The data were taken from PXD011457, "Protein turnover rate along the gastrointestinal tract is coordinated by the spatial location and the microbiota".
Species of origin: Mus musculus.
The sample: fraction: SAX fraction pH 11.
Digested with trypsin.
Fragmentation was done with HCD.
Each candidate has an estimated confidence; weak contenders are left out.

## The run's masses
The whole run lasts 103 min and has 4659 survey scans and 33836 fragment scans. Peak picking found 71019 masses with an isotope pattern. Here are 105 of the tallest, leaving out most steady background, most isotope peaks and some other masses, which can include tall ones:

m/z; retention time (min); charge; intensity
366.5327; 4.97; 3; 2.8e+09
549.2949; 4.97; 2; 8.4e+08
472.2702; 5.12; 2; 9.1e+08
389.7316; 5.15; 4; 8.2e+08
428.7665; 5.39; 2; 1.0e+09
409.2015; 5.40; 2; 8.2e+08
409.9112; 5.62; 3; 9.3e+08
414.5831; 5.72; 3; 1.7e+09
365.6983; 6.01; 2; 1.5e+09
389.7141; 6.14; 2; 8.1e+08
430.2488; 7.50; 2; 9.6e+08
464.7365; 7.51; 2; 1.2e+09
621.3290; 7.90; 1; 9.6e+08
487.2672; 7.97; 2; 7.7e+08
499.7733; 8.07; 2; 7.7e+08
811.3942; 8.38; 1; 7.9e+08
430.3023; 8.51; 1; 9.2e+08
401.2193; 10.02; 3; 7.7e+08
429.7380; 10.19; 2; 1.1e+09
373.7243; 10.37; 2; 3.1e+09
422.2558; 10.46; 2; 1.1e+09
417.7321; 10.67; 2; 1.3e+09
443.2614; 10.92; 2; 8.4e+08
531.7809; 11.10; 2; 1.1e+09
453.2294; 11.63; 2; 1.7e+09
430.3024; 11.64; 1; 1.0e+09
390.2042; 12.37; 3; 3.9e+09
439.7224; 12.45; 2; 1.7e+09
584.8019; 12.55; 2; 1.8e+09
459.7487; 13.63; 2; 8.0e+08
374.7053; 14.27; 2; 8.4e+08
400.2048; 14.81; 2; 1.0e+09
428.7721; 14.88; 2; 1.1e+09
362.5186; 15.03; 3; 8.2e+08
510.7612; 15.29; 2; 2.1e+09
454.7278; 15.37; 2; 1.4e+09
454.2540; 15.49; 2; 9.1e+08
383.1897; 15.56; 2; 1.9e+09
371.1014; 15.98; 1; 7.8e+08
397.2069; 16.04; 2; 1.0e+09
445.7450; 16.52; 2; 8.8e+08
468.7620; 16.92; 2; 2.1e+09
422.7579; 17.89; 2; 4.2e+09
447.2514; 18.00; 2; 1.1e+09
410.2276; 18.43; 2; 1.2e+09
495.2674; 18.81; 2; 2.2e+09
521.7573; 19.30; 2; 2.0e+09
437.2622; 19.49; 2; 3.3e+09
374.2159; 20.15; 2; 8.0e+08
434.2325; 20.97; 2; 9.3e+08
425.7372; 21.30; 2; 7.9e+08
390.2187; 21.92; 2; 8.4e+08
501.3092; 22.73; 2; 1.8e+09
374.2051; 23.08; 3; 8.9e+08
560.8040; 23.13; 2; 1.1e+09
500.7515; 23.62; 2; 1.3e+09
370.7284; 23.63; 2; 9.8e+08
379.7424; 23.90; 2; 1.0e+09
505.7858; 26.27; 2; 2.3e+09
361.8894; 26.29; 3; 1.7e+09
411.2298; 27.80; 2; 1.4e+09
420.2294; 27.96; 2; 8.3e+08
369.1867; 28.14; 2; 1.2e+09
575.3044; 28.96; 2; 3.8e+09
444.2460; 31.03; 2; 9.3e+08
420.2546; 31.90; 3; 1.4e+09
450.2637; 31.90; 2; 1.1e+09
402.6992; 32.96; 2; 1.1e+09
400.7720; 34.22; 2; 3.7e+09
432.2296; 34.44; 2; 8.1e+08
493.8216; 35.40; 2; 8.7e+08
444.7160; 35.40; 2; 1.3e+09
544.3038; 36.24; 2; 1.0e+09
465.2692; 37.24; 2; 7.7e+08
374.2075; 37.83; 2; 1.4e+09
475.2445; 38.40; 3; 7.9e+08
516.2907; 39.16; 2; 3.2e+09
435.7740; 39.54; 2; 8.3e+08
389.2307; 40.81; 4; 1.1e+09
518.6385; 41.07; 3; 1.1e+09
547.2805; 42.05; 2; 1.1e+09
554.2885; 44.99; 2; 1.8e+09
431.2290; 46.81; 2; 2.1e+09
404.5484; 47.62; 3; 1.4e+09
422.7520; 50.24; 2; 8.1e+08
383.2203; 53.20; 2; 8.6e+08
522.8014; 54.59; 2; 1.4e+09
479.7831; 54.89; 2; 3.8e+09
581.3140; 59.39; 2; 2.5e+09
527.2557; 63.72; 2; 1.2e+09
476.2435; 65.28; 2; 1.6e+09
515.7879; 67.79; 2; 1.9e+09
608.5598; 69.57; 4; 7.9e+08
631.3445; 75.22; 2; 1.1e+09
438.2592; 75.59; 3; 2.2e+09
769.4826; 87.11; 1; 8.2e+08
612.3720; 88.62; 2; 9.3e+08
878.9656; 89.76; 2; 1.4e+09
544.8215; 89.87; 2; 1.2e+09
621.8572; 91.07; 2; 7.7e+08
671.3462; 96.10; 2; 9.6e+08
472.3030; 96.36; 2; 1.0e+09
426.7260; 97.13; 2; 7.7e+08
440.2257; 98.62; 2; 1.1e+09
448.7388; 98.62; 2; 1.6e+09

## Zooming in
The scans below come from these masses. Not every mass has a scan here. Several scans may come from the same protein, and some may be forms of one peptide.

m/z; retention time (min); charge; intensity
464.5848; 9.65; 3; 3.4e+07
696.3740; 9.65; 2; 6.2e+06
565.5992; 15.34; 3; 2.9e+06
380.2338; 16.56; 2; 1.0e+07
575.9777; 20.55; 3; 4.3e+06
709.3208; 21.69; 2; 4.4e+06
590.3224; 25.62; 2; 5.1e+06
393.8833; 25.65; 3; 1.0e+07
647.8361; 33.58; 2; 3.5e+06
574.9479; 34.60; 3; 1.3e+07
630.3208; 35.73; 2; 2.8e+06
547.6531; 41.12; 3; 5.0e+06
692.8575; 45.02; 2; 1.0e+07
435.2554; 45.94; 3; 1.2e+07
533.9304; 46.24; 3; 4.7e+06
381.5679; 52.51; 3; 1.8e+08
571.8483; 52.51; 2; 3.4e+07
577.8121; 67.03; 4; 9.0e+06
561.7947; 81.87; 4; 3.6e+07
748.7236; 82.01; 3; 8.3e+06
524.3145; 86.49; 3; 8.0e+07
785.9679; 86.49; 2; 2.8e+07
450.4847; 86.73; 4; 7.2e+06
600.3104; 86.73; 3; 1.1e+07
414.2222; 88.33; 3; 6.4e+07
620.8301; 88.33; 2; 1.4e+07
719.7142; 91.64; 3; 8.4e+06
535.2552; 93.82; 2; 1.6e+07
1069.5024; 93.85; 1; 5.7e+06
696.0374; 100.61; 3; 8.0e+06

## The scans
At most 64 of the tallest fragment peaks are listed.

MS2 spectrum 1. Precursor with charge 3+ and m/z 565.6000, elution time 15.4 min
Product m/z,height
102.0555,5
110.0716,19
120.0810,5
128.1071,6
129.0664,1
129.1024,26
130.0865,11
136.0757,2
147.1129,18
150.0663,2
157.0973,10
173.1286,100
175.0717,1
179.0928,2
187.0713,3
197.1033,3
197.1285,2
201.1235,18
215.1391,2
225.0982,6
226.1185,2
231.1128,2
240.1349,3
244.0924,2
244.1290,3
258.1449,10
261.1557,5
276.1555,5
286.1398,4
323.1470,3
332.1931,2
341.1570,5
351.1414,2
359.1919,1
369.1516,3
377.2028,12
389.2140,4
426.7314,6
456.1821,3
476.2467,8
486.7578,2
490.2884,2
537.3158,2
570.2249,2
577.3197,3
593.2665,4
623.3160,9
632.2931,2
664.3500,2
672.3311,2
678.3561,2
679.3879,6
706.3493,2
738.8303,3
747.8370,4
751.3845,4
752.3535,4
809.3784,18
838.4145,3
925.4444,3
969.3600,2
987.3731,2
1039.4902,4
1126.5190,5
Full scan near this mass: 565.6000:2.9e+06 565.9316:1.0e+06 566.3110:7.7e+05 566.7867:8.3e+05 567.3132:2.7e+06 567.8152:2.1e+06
Ion assignments:
  147.1129 y_1
  276.1555 y_2
  377.2028 y_3
  490.2884 y_4
  577.3197 y_5
  664.3500 y_6
  751.3845 y_7
  838.4145 y_8
  925.4444 y_9
  1039.4902 y_10
  1126.5190 y_11
  632.2931 y_12++
  747.8370 y_15++
  201.1235 b_2
  258.1449 b_3
  129.1024 y_1-H2O
  130.0865 y_1-NH3
  359.1919 y_3-H2O
  738.8303 y_15-H2O++
  240.1349 b_3-H2O
  173.1286 a_2
  175.0717 internal SS
  197.1033 internal SH-CO
  197.1285 internal LT-H2O
  215.1391 internal LT
  225.0982 internal SH
  369.1516 internal GSSH
  102.0555 imm. E
  110.0716 imm. H
Suggested sequence: SLGSSHSNSSSSSLTEK
Estimated confidence: 0.99
Protein: Protein FAM76B (Fam76b, Q80XP8)

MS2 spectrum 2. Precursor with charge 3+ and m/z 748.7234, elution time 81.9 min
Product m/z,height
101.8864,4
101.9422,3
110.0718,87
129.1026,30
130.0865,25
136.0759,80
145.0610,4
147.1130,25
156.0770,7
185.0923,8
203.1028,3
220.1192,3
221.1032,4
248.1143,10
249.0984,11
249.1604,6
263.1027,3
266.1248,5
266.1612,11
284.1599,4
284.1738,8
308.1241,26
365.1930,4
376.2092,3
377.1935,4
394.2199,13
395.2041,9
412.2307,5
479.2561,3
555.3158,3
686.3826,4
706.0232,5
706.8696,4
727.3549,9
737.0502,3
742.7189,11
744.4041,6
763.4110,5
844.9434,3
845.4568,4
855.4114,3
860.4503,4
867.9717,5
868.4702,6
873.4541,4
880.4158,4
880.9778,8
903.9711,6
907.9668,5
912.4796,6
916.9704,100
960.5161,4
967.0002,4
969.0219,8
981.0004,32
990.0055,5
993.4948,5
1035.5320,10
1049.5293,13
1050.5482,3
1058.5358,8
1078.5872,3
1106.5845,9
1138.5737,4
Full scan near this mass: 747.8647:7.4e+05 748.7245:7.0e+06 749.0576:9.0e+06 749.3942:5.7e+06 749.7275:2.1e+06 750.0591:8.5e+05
Ion assignments:
  147.1130 y_1
  284.1738 y_2
  412.2307 y_3
  1138.5737 y_9
  912.4796 y_15++
  969.0219 y_16++
  1050.5482 y_17++
  145.0610 b_2
  308.1241 b_3
  880.4158 b_8
  993.4948 b_9
  1106.5845 b_10
  744.4041 b_13++
  916.9704 b_16++
  981.0004 b_17++
  1049.5293 b_18++
  129.1026 y_1-H2O
  130.0865 y_1-NH3
  266.1612 y_2-H2O
  394.2199 y_3-H2O
  395.2041 y_3-NH3
  860.4503 y_14-NH3++
  903.9711 y_15-NH3++
  960.5161 y_16-NH3++
  907.9668 b_16-H2O++
  1078.5872 a_10
  742.7189 precursor-H2O+++
  266.1248 internal QH
  727.3549 internal PQRVMD
  110.0718 imm. H
  136.0759 imm. Y
Suggested sequence: SGYLSSERLIPQRVMDQHK
Estimated confidence: 0.99
Protein: Ezrin (Ezr, P26040)

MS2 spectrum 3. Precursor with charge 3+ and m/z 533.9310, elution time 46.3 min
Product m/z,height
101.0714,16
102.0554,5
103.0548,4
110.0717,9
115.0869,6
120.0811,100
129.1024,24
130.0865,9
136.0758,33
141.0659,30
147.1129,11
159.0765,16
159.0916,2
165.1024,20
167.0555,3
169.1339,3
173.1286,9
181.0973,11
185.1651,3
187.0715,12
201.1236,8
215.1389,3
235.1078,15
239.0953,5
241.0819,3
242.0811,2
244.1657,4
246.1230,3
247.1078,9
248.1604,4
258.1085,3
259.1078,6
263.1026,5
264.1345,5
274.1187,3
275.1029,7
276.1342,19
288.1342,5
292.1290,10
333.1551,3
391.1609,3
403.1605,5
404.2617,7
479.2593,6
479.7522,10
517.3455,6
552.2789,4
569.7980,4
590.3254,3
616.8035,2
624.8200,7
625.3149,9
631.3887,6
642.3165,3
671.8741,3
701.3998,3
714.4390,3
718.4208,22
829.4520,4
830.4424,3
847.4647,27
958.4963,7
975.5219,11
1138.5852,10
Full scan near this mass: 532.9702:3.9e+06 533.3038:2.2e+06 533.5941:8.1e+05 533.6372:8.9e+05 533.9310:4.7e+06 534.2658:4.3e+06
Ion assignments:
  147.1129 y_1
  248.1604 y_2
  404.2617 y_3
  517.3455 y_4
  631.3887 y_5
  718.4208 y_6
  847.4647 y_7
  975.5219 y_8
  1138.5852 y_9
  569.7980 y_9++
  187.0715 b_2
  129.1024 y_1-H2O
  130.0865 y_1-NH3
  701.3998 y_6-NH3
  829.4520 y_7-H2O
  830.4424 y_7-NH3
  958.4963 y_8-NH3
  479.2593 y_8-H2O++
  479.7522 y_8-NH3++
  624.8200 y_10-H2O++
  625.3149 y_10-NH3++
  159.0765 a_2
  235.1078 internal DF-CO
  258.1085 internal QE
  263.1026 internal DF
  264.1345 internal QY-CO
  276.1342 internal FQ
  292.1290 internal QY
  391.1609 internal DFQ
  101.0714 imm. Q
  102.0554 imm. E
  120.0811 imm. F
  136.0758 imm. Y
Suggested sequence: ADFQYQESNLRTK
Estimated confidence: 0.99
Protein: Protein FAM76B (Fam76b, Q80XP8)

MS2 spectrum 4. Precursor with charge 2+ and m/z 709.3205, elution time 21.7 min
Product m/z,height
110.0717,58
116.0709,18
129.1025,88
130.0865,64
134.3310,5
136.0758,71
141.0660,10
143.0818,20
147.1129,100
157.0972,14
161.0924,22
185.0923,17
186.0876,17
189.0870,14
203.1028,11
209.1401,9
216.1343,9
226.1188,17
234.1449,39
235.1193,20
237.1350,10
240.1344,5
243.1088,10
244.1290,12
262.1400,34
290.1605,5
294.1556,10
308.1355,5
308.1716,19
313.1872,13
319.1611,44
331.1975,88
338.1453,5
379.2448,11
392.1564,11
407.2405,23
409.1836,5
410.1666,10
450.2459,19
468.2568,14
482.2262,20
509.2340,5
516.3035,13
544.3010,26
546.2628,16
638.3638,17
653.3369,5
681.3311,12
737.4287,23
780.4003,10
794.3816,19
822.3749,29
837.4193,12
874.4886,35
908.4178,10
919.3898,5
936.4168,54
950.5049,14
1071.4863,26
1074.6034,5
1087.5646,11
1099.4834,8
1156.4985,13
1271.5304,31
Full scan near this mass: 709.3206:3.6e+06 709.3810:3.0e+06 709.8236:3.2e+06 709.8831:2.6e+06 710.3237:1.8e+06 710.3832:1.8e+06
Ion assignments:
  147.1129 y_1
  262.1400 y_2
  319.1611 y_3
  482.2262 y_4
  189.0870 b_2
  546.2628 b_5
  822.3749 b_7
  936.4168 b_8
  1099.4834 b_9
  1156.4985 b_10
  1271.5304 b_11
  129.1025 y_1-H2O
  130.0865 y_1-NH3
  244.1290 y_2-H2O
  919.3898 b_8-NH3
  161.0924 a_2
  794.3816 a_7
  908.4178 a_8
  1071.4863 a_9
  136.0758 imm. Y
Suggested sequence: STNSRFENYGDK
Estimated confidence: 0.99
Protein: Heterogeneous nuclear ribonucleoprotein U-like protein 1 (Hnrnpul1, Q8VDM6)
Likely also present: ANGTTVHVGIHPSK (2+, m/z 709.38): b_2 186.0876, y_2 234.1449, b_3 243.1088, y_3 331.1975, y_4 468.2568, y_6 638.3638, b_7 681.3311, y_7 737.4287, b_8 780.4003, b_9 837.4193, y_8 874.4886, b_10 950.5049, y_10 1074.6034, b_11 1087.5646

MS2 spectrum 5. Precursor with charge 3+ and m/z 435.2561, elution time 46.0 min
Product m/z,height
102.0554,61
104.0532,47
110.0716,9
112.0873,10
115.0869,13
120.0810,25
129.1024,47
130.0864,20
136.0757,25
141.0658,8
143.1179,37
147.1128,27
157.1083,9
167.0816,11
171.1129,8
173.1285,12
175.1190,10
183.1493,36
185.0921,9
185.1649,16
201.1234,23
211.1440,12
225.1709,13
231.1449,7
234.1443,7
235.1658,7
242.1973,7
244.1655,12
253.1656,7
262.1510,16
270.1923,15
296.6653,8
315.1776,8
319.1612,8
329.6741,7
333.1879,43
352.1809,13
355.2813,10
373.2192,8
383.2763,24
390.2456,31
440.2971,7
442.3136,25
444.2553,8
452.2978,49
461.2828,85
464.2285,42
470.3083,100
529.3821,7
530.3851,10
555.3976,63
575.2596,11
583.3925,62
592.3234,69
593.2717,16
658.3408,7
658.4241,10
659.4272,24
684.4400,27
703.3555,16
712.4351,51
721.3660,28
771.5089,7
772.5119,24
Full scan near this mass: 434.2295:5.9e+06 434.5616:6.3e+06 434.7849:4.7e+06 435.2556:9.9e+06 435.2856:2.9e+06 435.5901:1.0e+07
Ion assignments:
  147.1128 y_1
  390.2456 y_3
  461.2828 y_4
  231.1449 y_4++
  592.3234 y_5
  296.6653 y_5++
  721.3660 y_6
  270.1923 b_2
  383.2763 b_3
  470.3083 b_4
  583.3925 b_5
  712.4351 b_6
  129.1024 y_1-H2O
  130.0864 y_1-NH3
  373.2192 y_3-NH3
  444.2553 y_4-NH3
  703.3555 y_6-H2O
  352.1809 y_6-H2O++
  253.1656 b_2-NH3
  452.2978 b_4-H2O
  242.1973 a_2
  355.2813 a_3
  442.3136 a_4
  555.3976 a_5
  684.4400 a_6
  173.1285 internal LS-CO
  201.1234 internal LS
  315.1776 internal ASR
  102.0554 imm. E
  104.0532 imm. M
  112.0873 imm. R-NH3
Suggested sequence: RILSLEMASRK
Estimated confidence: 0.99
Protein: Small ribosomal subunit protein uS15m (Mrps15, Q9DC71)

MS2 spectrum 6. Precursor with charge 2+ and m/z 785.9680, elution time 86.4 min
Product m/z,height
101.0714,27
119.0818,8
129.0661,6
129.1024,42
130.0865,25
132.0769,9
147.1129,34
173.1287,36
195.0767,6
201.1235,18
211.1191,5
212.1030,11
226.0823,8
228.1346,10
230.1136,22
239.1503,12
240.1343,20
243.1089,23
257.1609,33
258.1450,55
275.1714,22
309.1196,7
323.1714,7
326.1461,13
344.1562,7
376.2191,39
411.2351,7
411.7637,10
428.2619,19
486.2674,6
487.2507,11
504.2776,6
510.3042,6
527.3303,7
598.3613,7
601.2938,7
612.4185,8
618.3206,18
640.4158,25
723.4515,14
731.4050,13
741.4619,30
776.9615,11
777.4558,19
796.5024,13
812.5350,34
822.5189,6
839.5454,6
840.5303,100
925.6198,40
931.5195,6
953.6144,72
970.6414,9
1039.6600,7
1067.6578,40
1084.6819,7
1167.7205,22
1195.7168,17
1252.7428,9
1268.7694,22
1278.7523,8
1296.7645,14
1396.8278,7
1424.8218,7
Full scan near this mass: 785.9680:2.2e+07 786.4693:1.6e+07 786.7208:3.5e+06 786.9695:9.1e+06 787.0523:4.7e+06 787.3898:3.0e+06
Ion assignments:
  147.1129 y_1
  275.1714 y_2
  376.2191 y_3
  504.2776 y_4
  618.3206 y_5
  731.4050 y_6
  931.5195 y_8
  201.1235 b_2
  428.2619 b_4
  527.3303 b_5
  640.4158 b_6
  741.4619 b_7
  840.5303 b_8
  953.6144 b_9
  1067.6578 b_10
  1195.7168 b_11
  598.3613 b_11++
  1296.7645 b_12
  1424.8218 b_13
  129.1024 y_1-H2O
  130.0865 y_1-NH3
  257.1609 y_2-H2O
  258.1450 y_2-NH3
  486.2674 y_4-H2O
  487.2507 y_4-NH3
  601.2938 y_5-NH3
  411.2351 b_4-NH3
  510.3042 b_5-NH3
  723.4515 b_7-H2O
  822.5189 b_8-H2O
  411.7637 b_8-H2O++
  1278.7523 b_12-H2O
  173.1287 a_2
  612.4185 a_6
  812.5350 a_8
  925.6198 a_9
  1039.6600 a_10
  1167.7205 a_11
  1268.7694 a_12
  1396.8278 a_13
  776.9615 precursor-H2O++
  777.4558 precursor-NH3++
  212.1030 internal QT-H2O
  228.1346 internal IN
  230.1136 internal QT
  243.1089 internal NQ
  326.1461 internal NQT-H2O
  344.1562 internal NQT
  101.0714 imm. Q
Suggested sequence: SIARVLTVINQTQK
Estimated confidence: 0.99
Protein: Large ribosomal subunit protein uL29 (Rpl35, Q6ZWV7)

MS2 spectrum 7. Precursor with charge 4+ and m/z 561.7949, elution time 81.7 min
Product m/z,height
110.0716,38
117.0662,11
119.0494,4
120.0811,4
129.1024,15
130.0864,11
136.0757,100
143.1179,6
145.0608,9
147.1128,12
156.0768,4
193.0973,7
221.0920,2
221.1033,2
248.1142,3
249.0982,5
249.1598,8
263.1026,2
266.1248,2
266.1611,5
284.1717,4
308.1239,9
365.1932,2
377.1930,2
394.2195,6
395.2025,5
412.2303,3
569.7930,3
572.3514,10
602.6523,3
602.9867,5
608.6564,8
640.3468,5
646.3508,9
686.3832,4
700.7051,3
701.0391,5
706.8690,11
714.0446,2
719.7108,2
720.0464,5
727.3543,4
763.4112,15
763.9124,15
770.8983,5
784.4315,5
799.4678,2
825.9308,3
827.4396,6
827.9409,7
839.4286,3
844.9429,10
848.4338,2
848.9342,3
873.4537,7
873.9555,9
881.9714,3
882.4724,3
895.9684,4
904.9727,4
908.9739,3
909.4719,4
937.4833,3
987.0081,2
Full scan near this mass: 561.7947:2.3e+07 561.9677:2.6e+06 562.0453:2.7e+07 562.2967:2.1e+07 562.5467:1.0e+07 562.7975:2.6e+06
Same neutral mass as scan 2, in a different charge state and at about the same time. Shared peaks include that scan's b_2, b_3, y_1, y_2 and y_3.
Ion assignments:
  147.1128 y_1
  284.1717 y_2
  412.2303 y_3
  569.7930 y_9++
  608.6564 y_15+++
  646.3508 y_16+++
  700.7051 y_17+++
  719.7108 y_18+++
  145.0608 b_2
  308.1239 b_3
  129.1024 y_1-H2O
  130.0864 y_1-NH3
  266.1611 y_2-H2O
  394.2195 y_3-H2O
  395.2025 y_3-NH3
  117.0662 a_2
  193.0973 internal GY-CO
  221.0920 internal GY
  266.1248 internal QH
  727.3543 internal PQRVMD
  110.0716 imm. H
  136.0757 imm. Y
  701.0391 y_17+++ isotope
  720.0464 y_18+++ isotope
Suggested sequence: SGYLSSERLIPQRVMDQHK
Estimated confidence: 0.90
Protein: Ezrin (Ezr, P26040)

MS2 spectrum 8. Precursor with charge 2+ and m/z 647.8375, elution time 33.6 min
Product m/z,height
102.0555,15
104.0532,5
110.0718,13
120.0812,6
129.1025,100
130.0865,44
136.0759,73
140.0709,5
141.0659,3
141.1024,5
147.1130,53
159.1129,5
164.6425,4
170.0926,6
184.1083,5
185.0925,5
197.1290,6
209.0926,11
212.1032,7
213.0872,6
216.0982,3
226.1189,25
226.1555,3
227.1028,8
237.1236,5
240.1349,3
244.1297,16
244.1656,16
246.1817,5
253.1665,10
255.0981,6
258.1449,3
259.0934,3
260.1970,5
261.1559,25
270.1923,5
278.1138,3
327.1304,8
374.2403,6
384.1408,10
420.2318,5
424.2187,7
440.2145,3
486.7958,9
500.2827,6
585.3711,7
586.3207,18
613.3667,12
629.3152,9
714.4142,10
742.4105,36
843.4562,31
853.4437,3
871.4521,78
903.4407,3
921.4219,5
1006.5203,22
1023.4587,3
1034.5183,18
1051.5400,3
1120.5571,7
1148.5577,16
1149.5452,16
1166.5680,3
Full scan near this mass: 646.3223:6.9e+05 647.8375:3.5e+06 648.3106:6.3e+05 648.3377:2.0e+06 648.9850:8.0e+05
Ion assignments:
  147.1130 y_1
  261.1559 y_2
  424.2187 y_3
  270.1923 b_2
  500.2827 b_4
  613.3667 b_5
  742.4105 b_6
  871.4521 b_7
  1034.5183 b_8
  1148.5577 b_9
  129.1025 y_1-H2O
  130.0865 y_1-NH3
  244.1297 y_2-NH3
  253.1665 b_2-NH3
  853.4437 b_7-H2O
  585.3711 a_5
  714.4142 a_6
  843.4562 a_7
  1006.5203 a_8
  1120.5571 a_9
  259.0934 internal EE
  278.1138 internal YN
  102.0555 imm. E
  136.0759 imm. Y
Suggested sequence: LRETLEEYNK
Estimated confidence: 0.99
Protein: Homeobox protein cut-like 1 (Cux1, P53564)

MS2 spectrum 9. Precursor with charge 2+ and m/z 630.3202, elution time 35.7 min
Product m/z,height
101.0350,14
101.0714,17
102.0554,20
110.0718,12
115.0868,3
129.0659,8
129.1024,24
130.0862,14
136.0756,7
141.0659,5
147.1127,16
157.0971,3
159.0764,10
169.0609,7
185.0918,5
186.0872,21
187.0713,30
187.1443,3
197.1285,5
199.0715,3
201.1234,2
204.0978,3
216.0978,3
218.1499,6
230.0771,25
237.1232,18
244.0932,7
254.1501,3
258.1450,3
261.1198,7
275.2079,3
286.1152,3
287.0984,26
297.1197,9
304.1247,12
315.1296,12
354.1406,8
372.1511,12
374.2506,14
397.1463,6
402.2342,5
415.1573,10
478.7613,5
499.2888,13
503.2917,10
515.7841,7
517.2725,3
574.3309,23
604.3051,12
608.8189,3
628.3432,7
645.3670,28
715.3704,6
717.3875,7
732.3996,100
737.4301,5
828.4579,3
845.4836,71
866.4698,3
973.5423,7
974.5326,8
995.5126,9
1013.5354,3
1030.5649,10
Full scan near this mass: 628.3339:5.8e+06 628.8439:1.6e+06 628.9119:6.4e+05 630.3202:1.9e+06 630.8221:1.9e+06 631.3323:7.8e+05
Ion assignments:
  147.1127 y_1
  218.1499 y_2
  374.2506 y_3
  503.2917 y_4
  574.3309 y_5
  645.3670 y_6
  732.3996 y_7
  845.4836 y_8
  973.5423 y_9
  1030.5649 y_10
  515.7841 y_10++
  101.0350 b_1
  230.0771 b_2
  287.0984 b_3
  415.1573 b_4
  129.1024 y_1-H2O
  130.0862 y_1-NH3
  201.1234 y_2-NH3
  628.3432 y_6-NH3
  715.3704 y_7-NH3
  828.4579 y_8-NH3
  478.7613 y_9-NH3++
  1013.5354 y_10-NH3
  397.1463 b_4-H2O
  141.0659 internal SA-H2O
  159.0764 internal SA
  169.0609 internal EG-H2O
  186.0872 internal GQ
  187.0713 internal EG
  297.1197 internal EGQ-H2O
  315.1296 internal EGQ
  101.0714 imm. Q
  102.0554 imm. E
Suggested sequence: [Carbamyl]-GEGQLSAAERAK
Estimated confidence: 0.85
Runners-up: none of these - 0.15
Protein: Elongation factor 2 (Eef2, P58252)

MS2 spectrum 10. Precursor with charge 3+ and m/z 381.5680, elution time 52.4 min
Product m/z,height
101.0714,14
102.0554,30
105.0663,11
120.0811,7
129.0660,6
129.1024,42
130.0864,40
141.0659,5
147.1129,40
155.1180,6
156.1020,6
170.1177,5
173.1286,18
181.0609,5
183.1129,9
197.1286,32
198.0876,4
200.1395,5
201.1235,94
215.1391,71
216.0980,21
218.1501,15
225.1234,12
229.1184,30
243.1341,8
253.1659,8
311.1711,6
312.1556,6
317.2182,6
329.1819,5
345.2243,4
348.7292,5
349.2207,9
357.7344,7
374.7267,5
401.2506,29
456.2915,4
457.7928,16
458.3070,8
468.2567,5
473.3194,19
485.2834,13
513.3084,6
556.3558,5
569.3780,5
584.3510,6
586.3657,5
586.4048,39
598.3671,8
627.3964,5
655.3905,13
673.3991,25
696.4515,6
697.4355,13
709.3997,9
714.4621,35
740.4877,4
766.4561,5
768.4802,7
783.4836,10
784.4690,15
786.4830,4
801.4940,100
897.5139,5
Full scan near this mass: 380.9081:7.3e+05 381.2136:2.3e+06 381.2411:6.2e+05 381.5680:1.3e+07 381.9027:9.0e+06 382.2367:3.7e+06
Ion assignments:
  147.1129 y_1
  218.1501 y_2
  317.2182 y_3
  473.3194 y_4
  586.4048 y_5
  714.4621 y_6
  357.7344 y_6++
  801.4940 y_7
  401.2506 y_7++
  457.7928 y_8++
  229.1184 b_2
  129.1024 y_1-H2O
  130.0864 y_1-NH3
  200.1395 y_2-H2O
  456.2915 y_4-NH3
  569.3780 y_5-NH3
  697.4355 y_6-NH3
  349.2207 y_6-NH3++
  783.4836 y_7-H2O
  784.4690 y_7-NH3
  513.3084 y_9-H2O++
  201.1235 a_2
  198.0876 internal SQ-H2O
  215.1391 internal EL-CO
  216.0980 internal SQ
  225.1234 internal EL-H2O
  243.1341 internal EL
  311.1711 internal LSQ-H2O
  329.1819 internal LSQ
  485.2834 internal SQLR
  101.0714 imm. Q
  102.0554 imm. E
Suggested sequence: VELSQLRVAK
Estimated confidence: 0.99
Protein: Large ribosomal subunit protein uL29 (Rpl35, Q6ZWV7)

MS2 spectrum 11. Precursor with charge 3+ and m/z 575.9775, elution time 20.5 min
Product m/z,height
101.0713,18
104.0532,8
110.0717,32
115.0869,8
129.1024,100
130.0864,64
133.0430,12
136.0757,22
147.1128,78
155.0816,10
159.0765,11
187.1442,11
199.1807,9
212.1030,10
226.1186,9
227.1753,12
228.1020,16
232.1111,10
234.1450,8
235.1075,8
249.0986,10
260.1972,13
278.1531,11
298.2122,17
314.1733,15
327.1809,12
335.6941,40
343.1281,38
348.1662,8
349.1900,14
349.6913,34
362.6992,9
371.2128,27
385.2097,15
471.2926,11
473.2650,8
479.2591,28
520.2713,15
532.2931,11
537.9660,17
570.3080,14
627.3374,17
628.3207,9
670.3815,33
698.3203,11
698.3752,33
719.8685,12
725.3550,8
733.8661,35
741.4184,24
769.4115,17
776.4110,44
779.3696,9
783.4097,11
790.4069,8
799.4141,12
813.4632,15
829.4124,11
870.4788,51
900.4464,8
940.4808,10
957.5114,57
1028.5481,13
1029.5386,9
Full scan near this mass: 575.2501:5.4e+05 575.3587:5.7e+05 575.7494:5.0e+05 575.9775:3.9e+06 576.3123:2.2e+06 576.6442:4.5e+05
Ion assignments:
  147.1128 y_1
  260.1972 y_2
  471.2926 y_4
  813.4632 y_7
  870.4788 y_8
  957.5114 y_9
  479.2591 y_9++
  1028.5481 y_10
  799.4141 y_16++
  473.2650 b_4
  627.3374 b_6
  314.1733 b_6++
  698.3752 b_7
  349.6913 b_7++
  769.4115 b_8
  385.2097 b_8++
  628.3207 b_13++
  733.8661 b_15++
  790.4069 b_16++
  129.1024 y_1-H2O
  130.0864 y_1-NH3
  940.4808 y_9-NH3
  725.3550 b_15-NH3++
  670.3815 a_7
  741.4184 a_8
  155.0816 internal GP
  159.0765 internal AS
  212.1030 internal PN
  226.1186 internal PGA
  104.0532 imm. M
Suggested sequence: KRMGPGAASGGERPNLK
Estimated confidence: 0.99
Protein: Ras-related protein Rab-1B (Rab1b, Q9D1G1)

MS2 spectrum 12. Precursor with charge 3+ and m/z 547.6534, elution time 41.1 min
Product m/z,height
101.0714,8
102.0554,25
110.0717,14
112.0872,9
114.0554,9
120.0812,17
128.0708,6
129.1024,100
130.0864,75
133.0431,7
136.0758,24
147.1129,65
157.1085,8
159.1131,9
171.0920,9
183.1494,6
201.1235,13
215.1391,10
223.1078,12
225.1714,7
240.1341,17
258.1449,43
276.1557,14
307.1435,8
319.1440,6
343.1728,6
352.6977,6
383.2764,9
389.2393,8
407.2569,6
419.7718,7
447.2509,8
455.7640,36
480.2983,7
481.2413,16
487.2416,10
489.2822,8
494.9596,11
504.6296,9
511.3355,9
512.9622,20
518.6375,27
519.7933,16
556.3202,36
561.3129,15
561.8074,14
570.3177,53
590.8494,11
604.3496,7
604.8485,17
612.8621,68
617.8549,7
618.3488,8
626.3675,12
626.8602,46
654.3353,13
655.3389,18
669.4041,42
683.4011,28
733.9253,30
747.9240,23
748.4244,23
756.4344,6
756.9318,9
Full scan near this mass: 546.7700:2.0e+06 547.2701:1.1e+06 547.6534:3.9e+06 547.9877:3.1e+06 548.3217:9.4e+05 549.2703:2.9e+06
Ion assignments:
  147.1129 y_1
  276.1557 y_2
  389.2393 y_3
  383.2764 b_3
  511.3355 b_4
  455.7640 b_7++
  519.7933 b_8++
  570.3177 b_9++
  626.8602 b_10++
  683.4011 b_11++
  747.9240 b_12++
  129.1024 y_1-H2O
  130.0864 y_1-NH3
  258.1449 y_2-H2O
  733.9253 y_12-H2O++
  447.2509 b_7-NH3++
  561.3129 b_9-H2O++
  561.8074 b_9-NH3++
  617.8549 b_10-H2O++
  618.3488 b_10-NH3++
  215.1391 internal TI
  101.0714 imm. Q
  102.0554 imm. E
  112.0872 imm. R-NH3
  748.4244 b_12++ isotope
Suggested sequence: RLLQQRDQTILEK
Estimated confidence: 0.99
Protein: Protein FAM76B (Fam76b, Q80XP8)

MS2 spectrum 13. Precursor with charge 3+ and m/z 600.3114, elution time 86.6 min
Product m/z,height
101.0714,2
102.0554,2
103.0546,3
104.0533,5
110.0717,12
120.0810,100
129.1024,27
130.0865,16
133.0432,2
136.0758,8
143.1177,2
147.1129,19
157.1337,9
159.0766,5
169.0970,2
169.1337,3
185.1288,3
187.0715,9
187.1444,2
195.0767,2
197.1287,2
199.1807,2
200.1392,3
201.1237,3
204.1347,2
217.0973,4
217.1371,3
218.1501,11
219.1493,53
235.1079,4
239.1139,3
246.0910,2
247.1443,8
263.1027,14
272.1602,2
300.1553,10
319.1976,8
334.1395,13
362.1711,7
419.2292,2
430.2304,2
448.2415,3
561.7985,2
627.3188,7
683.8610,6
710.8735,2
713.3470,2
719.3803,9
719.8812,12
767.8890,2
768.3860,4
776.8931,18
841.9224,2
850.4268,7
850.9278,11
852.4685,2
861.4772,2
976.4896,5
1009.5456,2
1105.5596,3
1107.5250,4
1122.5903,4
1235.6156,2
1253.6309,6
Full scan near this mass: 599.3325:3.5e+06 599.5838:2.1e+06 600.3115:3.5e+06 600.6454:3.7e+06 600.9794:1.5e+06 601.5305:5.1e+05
Ion assignments:
  147.1129 y_1
  218.1501 y_2
  319.1976 y_3
  448.2415 y_4
  861.4772 y_7
  1122.5903 y_9
  561.7985 y_9++
  1253.6309 y_10
  627.3188 y_10++
  683.8610 y_11++
  719.3803 y_12++
  776.8931 y_13++
  850.4268 y_14++
  247.1443 b_2
  362.1711 b_3
  129.1024 y_1-H2O
  130.0865 y_1-NH3
  200.1392 y_2-H2O
  201.1237 y_2-NH3
  430.2304 y_4-H2O
  1105.5596 y_9-NH3
  1235.6156 y_10-H2O
  710.8735 y_12-NH3++
  767.8890 y_13-H2O++
  768.3860 y_13-NH3++
  219.1493 a_2
  157.1337 internal AI-CO
  159.0766 internal DA-CO
  185.1288 internal AI
  187.0715 internal DA
  235.1079 internal FD-CO
  246.0910 internal MN
  263.1027 internal FD
  300.1553 internal DAI
  334.1395 internal FDA
  102.0554 imm. E
  104.0533 imm. M
  120.0810 imm. F
  719.8812 y_12++ isotope
  850.9278 y_14++ isotope
Suggested sequence: VFDAIMNFRKEETAK
Estimated confidence: 0.99
Protein: Elongation factor 2 (Eef2, P58252)

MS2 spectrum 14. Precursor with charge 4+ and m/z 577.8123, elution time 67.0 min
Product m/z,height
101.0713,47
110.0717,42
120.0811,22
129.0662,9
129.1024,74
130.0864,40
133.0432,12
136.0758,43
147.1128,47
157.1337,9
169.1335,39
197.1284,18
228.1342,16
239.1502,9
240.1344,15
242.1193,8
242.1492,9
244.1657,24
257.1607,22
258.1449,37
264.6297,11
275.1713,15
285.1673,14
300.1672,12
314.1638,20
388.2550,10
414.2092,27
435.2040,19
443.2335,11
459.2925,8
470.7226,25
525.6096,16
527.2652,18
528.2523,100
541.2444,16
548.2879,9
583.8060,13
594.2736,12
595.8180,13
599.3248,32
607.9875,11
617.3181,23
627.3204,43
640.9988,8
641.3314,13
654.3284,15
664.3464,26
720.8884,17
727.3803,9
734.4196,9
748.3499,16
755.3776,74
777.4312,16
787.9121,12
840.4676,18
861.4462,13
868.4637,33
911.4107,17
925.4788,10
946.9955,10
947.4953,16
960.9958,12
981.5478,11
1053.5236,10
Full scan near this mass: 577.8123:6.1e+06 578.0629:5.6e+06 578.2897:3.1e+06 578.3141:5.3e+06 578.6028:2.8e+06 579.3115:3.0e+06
Ion assignments:
  147.1128 y_1
  275.1713 y_2
  388.2550 y_3
  459.2925 y_4
  734.4196 y_6
  595.8180 y_10++
  664.3464 y_11++
  443.2335 y_11+++
  720.8884 y_12++
  777.4312 y_13++
  285.1673 b_2
  414.2092 b_3
  528.2523 b_4
  264.6297 b_4++
  627.3204 b_5
  314.1638 b_5++
  755.3776 b_6
  868.4637 b_7
  981.5478 b_8
  787.9121 b_13++
  525.6096 b_13+++
  861.4462 b_14++
  925.4788 b_15++
  617.3181 b_15+++
  960.9958 b_16++
  640.9988 b_16+++
  129.1024 y_1-H2O
  130.0864 y_1-NH3
  257.1607 y_2-H2O
  258.1449 y_2-NH3
  599.3248 a_5
  727.3803 a_6
  840.4676 a_7
  228.1342 internal VQ
  242.1492 internal QL
  101.0713 imm. Q
  110.0717 imm. H
  120.0811 imm. F
  641.3314 b_16+++ isotope
Suggested sequence: RQENVQLLHGRQDFQALQK
Estimated confidence: 0.99
Protein: Keratinocyte-associated protein 3 (Krtcap3, Q8K177) (or a close relative)

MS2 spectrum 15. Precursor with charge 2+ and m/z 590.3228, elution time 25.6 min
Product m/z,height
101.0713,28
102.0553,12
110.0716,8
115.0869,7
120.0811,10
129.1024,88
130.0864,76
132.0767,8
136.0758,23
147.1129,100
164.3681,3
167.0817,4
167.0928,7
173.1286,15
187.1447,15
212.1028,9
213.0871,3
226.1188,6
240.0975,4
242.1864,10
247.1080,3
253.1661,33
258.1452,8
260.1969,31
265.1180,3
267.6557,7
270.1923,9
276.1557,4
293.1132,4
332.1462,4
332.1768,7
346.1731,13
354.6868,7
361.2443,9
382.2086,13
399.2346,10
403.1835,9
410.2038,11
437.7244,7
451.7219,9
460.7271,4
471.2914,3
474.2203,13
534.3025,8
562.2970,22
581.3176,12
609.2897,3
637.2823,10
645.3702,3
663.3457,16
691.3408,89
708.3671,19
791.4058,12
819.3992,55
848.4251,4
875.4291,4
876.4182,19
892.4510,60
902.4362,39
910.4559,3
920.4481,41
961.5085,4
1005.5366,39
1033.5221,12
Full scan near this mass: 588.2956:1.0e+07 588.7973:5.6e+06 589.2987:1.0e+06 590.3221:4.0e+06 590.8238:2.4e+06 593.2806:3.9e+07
Ion assignments:
  147.1129 y_1
  260.1969 y_2
  361.2443 y_3
  910.4559 y_7
  270.1923 b_2
  399.2346 b_3
  562.2970 b_4
  691.3408 b_5
  346.1731 b_5++
  819.3992 b_6
  410.2038 b_6++
  920.4481 b_7
  460.7271 b_7++
  1033.5221 b_8
  129.1024 y_1-H2O
  130.0864 y_1-NH3
  242.1864 y_2-H2O
  471.2914 y_4-H2O
  253.1661 b_2-NH3
  382.2086 b_3-NH3
  902.4362 b_7-H2O
  451.7219 b_7-H2O++
  534.3025 a_4
  663.3457 a_5
  791.4058 a_6
  892.4510 a_7
  1005.5366 a_8
  581.3176 precursor-H2O++
  265.1180 internal EY-CO
  293.1132 internal EY
  101.0713 imm. Q
  102.0553 imm. E
  136.0758 imm. Y
Suggested sequence: IREYEQTLK
Estimated confidence: 0.99
Protein: Homeobox protein cut-like 1 (Cux1, P53564)

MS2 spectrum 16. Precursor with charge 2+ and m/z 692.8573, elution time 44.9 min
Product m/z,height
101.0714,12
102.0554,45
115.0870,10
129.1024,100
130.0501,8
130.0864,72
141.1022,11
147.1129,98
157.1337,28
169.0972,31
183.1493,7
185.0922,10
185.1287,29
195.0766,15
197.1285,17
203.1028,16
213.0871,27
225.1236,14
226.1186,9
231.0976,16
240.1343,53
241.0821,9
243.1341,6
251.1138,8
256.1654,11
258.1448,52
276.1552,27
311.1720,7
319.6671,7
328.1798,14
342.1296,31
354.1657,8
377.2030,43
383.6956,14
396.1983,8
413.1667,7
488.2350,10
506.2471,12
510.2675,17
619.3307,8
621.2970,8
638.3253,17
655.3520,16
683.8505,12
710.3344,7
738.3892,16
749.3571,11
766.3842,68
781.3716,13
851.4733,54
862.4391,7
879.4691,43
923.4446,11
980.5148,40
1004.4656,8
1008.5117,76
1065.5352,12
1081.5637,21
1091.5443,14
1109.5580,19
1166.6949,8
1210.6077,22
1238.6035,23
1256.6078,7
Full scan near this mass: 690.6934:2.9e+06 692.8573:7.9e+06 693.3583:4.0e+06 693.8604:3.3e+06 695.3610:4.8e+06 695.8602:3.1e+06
Ion assignments:
  147.1129 y_1
  276.1552 y_2
  377.2030 y_3
  506.2471 y_4
  619.3307 y_5
  225.1236 b_2
  354.1657 b_3
  510.2675 b_4
  638.3253 b_5
  319.6671 b_5++
  766.3842 b_6
  383.6956 b_6++
  879.4691 b_7
  1008.5117 b_8
  1109.5580 b_9
  1238.6035 b_10
  129.1024 y_1-H2O
  130.0864 y_1-NH3
  258.1448 y_2-H2O
  488.2350 y_4-H2O
  621.2970 b_5-NH3
  749.3571 b_6-NH3
  862.4391 b_7-NH3
  1091.5443 b_9-H2O
  197.1285 a_2
  738.3892 a_6
  851.4733 a_7
  980.5148 a_8
  1081.5637 a_9
  1210.6077 a_10
  683.8505 precursor-H2O++
  203.1028 internal ET-CO
  213.0871 internal ET-H2O
  231.0976 internal ET
  243.1341 internal LE
  101.0714 imm. Q
  102.0554 imm. E
Suggested sequence: [Gln->pyro-Glu]-QLERQQLETEK
Estimated confidence: 0.99
Protein: Ezrin (Ezr, P26040)

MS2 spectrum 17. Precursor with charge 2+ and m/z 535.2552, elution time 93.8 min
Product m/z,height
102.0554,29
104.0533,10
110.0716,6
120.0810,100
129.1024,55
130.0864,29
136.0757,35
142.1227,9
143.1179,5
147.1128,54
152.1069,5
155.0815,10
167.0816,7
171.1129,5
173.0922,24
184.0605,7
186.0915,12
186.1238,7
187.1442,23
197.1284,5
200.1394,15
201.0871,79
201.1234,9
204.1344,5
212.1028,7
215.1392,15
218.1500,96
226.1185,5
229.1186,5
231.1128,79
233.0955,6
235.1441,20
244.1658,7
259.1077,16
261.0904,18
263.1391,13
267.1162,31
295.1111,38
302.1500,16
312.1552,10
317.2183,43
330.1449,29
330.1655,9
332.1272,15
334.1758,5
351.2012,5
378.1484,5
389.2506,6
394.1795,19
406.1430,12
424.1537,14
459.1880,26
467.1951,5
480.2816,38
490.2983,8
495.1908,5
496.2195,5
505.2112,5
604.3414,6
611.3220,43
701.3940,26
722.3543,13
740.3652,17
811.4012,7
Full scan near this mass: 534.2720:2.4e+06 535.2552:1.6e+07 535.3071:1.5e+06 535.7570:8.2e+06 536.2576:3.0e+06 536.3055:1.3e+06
Ion assignments:
  147.1128 y_1
  218.1500 y_2
  317.2183 y_3
  480.2816 y_4
  611.3220 y_5
  740.3652 y_6
  811.4012 y_7
  259.1077 b_2
  330.1449 b_3
  459.1880 b_4
  129.1024 y_1-H2O
  130.0864 y_1-NH3
  200.1394 y_2-H2O
  201.1234 y_2-NH3
  722.3543 y_6-H2O
  231.1128 a_2
  302.1500 a_3
  143.1179 internal VA-CO
  171.1129 internal VA
  173.0922 internal AE-CO
  201.0871 internal AE
  233.0955 internal EM-CO
  235.1441 internal YV-CO
  261.0904 internal EM
  263.1391 internal YV
  267.1162 internal MY-CO
  295.1111 internal MY
  332.1272 internal AEM
  334.1758 internal YVA
  394.1795 internal MYV
  406.1430 internal EMY-H2O
  424.1537 internal EMY
  495.1908 internal AEMY
  102.0554 imm. E
  104.0533 imm. M
  120.0810 imm. F
  136.0757 imm. Y
Suggested sequence: [Gln->pyro-Glu]-QFAEMYVAK
Estimated confidence: 0.99
Protein: Elongation factor 2 (Eef2, P58252)

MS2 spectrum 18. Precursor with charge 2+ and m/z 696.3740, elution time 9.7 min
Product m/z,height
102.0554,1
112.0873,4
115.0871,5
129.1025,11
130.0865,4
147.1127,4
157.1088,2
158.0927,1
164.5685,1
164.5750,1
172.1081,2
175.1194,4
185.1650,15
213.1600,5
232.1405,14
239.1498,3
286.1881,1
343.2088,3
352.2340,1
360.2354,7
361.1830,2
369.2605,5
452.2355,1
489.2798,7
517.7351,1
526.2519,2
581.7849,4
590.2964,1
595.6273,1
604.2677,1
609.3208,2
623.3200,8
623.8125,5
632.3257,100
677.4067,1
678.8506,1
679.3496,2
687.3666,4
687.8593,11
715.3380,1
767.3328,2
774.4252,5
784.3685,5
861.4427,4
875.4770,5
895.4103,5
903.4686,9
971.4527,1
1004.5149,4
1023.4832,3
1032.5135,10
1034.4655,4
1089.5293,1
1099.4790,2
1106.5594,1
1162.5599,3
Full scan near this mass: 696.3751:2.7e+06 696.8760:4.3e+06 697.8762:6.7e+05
Ion assignments:
  147.1127 y_1
  360.2354 y_3
  489.2798 y_4
  1023.4832 y_8
  590.2964 y_9++
  213.1600 b_2
  369.2605 b_3
  774.4252 b_6
  903.4686 b_7
  452.2355 b_7++
  1032.5135 b_8
  1089.5293 b_9
  623.3200 b_10++
  129.1025 y_1-H2O
  130.0865 y_1-NH3
  286.1881 y_2-NH3
  343.2088 y_3-NH3
  715.3380 y_6-NH3
  1162.5599 y_9-NH3
  581.7849 y_9-NH3++
  352.2340 b_3-NH3
  185.1650 a_2
  875.4770 a_7
  1004.5149 a_8
  687.3666 precursor-H2O++
  687.8593 precursor-NH3++
  102.0554 imm. E
  112.0873 imm. R-NH3
Suggested sequence: LVRQYNEEGRK
Estimated confidence: 0.99
Protein: Heterogeneous nuclear ribonucleoprotein U-like protein 1 (Hnrnpul1, Q8VDM6)

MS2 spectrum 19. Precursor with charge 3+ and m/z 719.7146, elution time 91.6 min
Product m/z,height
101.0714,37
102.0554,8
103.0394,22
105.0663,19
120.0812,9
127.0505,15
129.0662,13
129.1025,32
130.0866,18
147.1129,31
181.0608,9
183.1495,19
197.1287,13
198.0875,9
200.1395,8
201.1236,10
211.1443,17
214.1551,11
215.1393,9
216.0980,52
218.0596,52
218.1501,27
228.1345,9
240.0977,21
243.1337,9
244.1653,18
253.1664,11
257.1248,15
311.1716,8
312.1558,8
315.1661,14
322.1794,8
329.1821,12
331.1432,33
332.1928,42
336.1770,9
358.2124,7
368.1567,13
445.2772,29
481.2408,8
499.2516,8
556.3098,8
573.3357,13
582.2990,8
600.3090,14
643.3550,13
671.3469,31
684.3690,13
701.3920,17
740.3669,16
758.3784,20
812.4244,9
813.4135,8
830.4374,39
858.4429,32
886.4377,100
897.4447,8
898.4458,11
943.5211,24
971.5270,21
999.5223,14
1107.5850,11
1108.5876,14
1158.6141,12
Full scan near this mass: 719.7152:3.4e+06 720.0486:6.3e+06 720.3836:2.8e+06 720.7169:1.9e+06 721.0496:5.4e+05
Ion assignments:
  147.1129 y_1
  218.1501 y_2
  332.1928 y_3
  445.2772 y_4
  573.3357 y_5
  701.3920 y_6
  830.4374 y_7
  943.5211 y_8
  1158.6141 y_10
  600.3090 b_5
  671.3469 b_6
  336.1770 b_6++
  758.3784 b_7
  886.4377 b_8
  999.5223 b_9
  129.1025 y_1-H2O
  130.0866 y_1-NH3
  200.1395 y_2-H2O
  201.1236 y_2-NH3
  315.1661 y_3-NH3
  556.3098 y_5-NH3
  684.3690 y_6-NH3
  812.4244 y_7-H2O
  813.4135 y_7-NH3
  253.1664 b_2-NH3
  582.2990 b_5-H2O
  740.3669 b_7-H2O
  643.3550 a_6
  858.4429 a_8
  971.5270 a_9
  198.0875 internal SQ-H2O
  215.1393 internal LE-CO
  216.0980 internal SQ
  228.1345 internal LN
  243.1337 internal LE
  257.1248 internal QQ
  311.1716 internal SQI-H2O
  329.1821 internal SQI
  499.2516 internal QLEQ
  101.0714 imm. Q
  102.0554 imm. E
Suggested sequence: LRENSASQISQLEQQLNAK
Estimated confidence: 0.99
Protein: Homeobox protein cut-like 1 (Cux1, P53564)

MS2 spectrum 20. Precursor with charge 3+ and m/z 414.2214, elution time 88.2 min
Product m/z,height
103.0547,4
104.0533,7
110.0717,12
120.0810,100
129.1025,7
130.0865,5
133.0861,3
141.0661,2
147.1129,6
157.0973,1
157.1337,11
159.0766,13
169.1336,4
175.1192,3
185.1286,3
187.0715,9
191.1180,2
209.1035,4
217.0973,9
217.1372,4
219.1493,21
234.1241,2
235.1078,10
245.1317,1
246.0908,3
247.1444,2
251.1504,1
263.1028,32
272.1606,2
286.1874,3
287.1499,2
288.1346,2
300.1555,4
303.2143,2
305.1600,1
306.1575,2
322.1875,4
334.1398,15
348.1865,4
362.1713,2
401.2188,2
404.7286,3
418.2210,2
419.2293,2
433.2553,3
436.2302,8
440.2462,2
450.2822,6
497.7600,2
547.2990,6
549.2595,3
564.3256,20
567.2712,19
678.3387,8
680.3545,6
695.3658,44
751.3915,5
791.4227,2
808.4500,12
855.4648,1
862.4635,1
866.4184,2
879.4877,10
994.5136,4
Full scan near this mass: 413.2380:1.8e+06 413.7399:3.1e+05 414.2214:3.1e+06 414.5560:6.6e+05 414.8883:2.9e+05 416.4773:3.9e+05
Relative to scan 13, this peptide measures about 558.27 Da lighter. Recurring here: scan 13's b_2, b_3 and y_1. Moved by the same mass, divided by the ion's charge: scan 13's y_7 to 303.2143 (y_2 here), y_9 to 564.3256 (y_4 here), y_10 to 695.3658 (y_5 here), y_10++ to 348.1865 (y_5++ here), y_11++ to 404.7286 (y_6++ here).
Ion assignments:
  147.1129 y_1
  303.2143 y_2
  450.2822 y_3
  564.3256 y_4
  695.3658 y_5
  348.1865 y_5++
  808.4500 y_6
  404.7286 y_6++
  879.4877 y_7
  440.2462 y_7++
  994.5136 y_8
  497.7600 y_8++
  247.1444 b_2
  362.1713 b_3
  129.1025 y_1-H2O
  130.0865 y_1-NH3
  286.1874 y_2-NH3
  433.2553 y_3-NH3
  547.2990 y_4-NH3
  678.3387 y_5-NH3
  791.4227 y_6-NH3
  862.4635 y_7-NH3
  219.1493 a_2
  157.1337 internal AI-CO
  159.0766 internal DA-CO
  185.1286 internal AI
  187.0715 internal DA
  217.1372 internal IM-CO
  235.1078 internal FD-CO
  245.1317 internal IM
  246.0908 internal MN
  263.1028 internal FD
  300.1555 internal DAI
  334.1398 internal FDA
  418.2210 internal NFR
  549.2595 internal MNFR
  104.0533 imm. M
  120.0810 imm. F
Suggested sequence: VFDAIMNFRK
Estimated confidence: 0.99
Protein: Elongation factor 2 (Eef2, P58252)

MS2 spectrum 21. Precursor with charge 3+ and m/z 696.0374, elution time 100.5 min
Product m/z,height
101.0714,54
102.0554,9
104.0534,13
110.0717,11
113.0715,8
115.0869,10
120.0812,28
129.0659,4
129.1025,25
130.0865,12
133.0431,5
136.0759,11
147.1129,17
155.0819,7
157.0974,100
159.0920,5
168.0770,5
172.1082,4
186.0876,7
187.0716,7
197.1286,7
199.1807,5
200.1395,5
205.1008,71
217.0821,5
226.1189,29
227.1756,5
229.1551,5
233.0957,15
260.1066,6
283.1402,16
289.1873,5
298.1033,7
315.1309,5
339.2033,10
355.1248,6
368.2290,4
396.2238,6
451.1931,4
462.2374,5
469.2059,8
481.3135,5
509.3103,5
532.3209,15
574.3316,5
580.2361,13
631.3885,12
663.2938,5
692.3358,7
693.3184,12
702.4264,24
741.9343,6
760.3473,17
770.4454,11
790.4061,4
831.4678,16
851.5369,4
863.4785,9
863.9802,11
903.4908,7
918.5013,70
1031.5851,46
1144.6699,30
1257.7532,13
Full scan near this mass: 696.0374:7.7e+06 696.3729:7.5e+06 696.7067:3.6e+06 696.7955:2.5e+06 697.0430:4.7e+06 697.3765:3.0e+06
Ion assignments:
  147.1129 y_1
  289.1873 y_3
  532.3209 y_5
  631.3885 y_6
  702.4264 y_7
  831.4678 y_8
  918.5013 y_9
  1031.5851 y_10
  1144.6699 y_11
  1257.7532 y_12
  741.9343 y_14++
  770.4454 y_15++
  863.4785 y_17++
  233.0957 b_2
  129.1025 y_1-H2O
  130.0865 y_1-NH3
  200.1395 y_2-H2O
  205.1008 a_2
  155.0819 internal GP
  186.0876 internal QG
  187.0716 internal GE
  199.1807 internal LL-CO
  217.0821 internal SE
  226.1189 internal PQ
  227.1756 internal LL
  260.1066 internal MQ
  283.1402 internal GPQ
  315.1309 internal QGE
  339.2033 internal PQL
  396.2238 internal GPQL
  101.0714 imm. Q
  102.0554 imm. E
  104.0534 imm. M
  863.9802 y_17++ isotope
Suggested sequence: TMQGEGPQLLLSEAVSRAAK
Estimated confidence: 0.99
Protein: Large proline-rich protein BAG6 (Bag6, Q9Z1R2)

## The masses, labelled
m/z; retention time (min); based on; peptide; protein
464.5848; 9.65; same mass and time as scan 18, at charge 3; LVRQYNEEGRK; Hnrnpul1
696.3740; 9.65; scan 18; LVRQYNEEGRK; Hnrnpul1
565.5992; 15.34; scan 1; SLGSSHSNSSSSSLTEK; Fam76b
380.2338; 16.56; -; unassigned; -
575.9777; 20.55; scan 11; KRMGPGAASGGERPNLK; Rab1b
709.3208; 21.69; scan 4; STNSRFENYGDK; Hnrnpul1
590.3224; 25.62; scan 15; IREYEQTLK; Cux1
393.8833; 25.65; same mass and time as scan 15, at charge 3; IREYEQTLK; Cux1
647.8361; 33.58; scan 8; LRETLEEYNK; Cux1
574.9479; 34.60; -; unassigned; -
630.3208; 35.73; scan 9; [Carbamyl]-GEGQLSAAERAK; Eef2
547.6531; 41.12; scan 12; RLLQQRDQTILEK; Fam76b
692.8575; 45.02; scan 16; [Gln->pyro-Glu]-QLERQQLETEK; Ezr
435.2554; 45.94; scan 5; RILSLEMASRK; Mrps15
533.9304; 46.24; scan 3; ADFQYQESNLRTK; Fam76b
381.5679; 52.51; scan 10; VELSQLRVAK; Rpl35
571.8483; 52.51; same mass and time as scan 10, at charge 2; VELSQLRVAK; Rpl35
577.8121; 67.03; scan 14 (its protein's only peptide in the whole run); RQENVQLLHGRQDFQALQK; Krtcap3 (or a close relative) (rests on one peptide)
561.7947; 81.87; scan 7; SGYLSSERLIPQRVMDQHK; Ezr
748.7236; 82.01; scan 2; SGYLSSERLIPQRVMDQHK; Ezr
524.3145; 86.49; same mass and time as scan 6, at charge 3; SIARVLTVINQTQK; Rpl35
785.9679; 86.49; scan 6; SIARVLTVINQTQK; Rpl35
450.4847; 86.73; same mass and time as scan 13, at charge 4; VFDAIMNFRKEETAK; Eef2
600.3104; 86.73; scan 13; VFDAIMNFRKEETAK; Eef2
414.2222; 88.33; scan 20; VFDAIMNFRK; Eef2
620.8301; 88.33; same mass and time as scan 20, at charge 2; VFDAIMNFRK; Eef2
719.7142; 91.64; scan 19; LRENSASQISQLEQQLNAK; Cux1
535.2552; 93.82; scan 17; [Gln->pyro-Glu]-QFAEMYVAK; Eef2
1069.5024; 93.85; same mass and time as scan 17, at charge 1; [Gln->pyro-Glu]-QFAEMYVAK; Eef2
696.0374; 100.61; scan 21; TMQGEGPQLLLSEAVSRAAK; Bag6

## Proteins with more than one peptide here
- Scans 1, 3 and 12: 3 peptides of Protein FAM76B (Fam76b, Q80XP8). These scans cover residues 148-164, 261-273 and 282-294 of its 339 residues.
- Scans 2, 7 and 16: 2 peptides of Ezrin (Ezr, P26040). These scans cover residues 144-162 and 317-327 of its 586 residues.
- Scans 4 and 18: 2 peptides of Heterogeneous nuclear ribonucleoprotein U-like protein 1 (Hnrnpul1, Q8VDM6). These scans cover residues 312-323 and 591-601 of its 859 residues.
- Scans 6 and 10: 2 peptides of Large ribosomal subunit protein uL29 (Rpl35, Q6ZWV7). These scans cover residues 26-35 and 53-66 of its 123 residues.
- Scans 8, 15 and 19: 3 peptides of Homeobox protein cut-like 1 (Cux1, P53564). These scans cover residues 118-127, 146-154 and 314-332 of its 1515 residues.
- Scans 9, 13, 17 and 20: 4 peptides of Elongation factor 2 (Eef2, P58252). These scans cover residues 227-235, 240-251 and 300-314 of its 858 residues.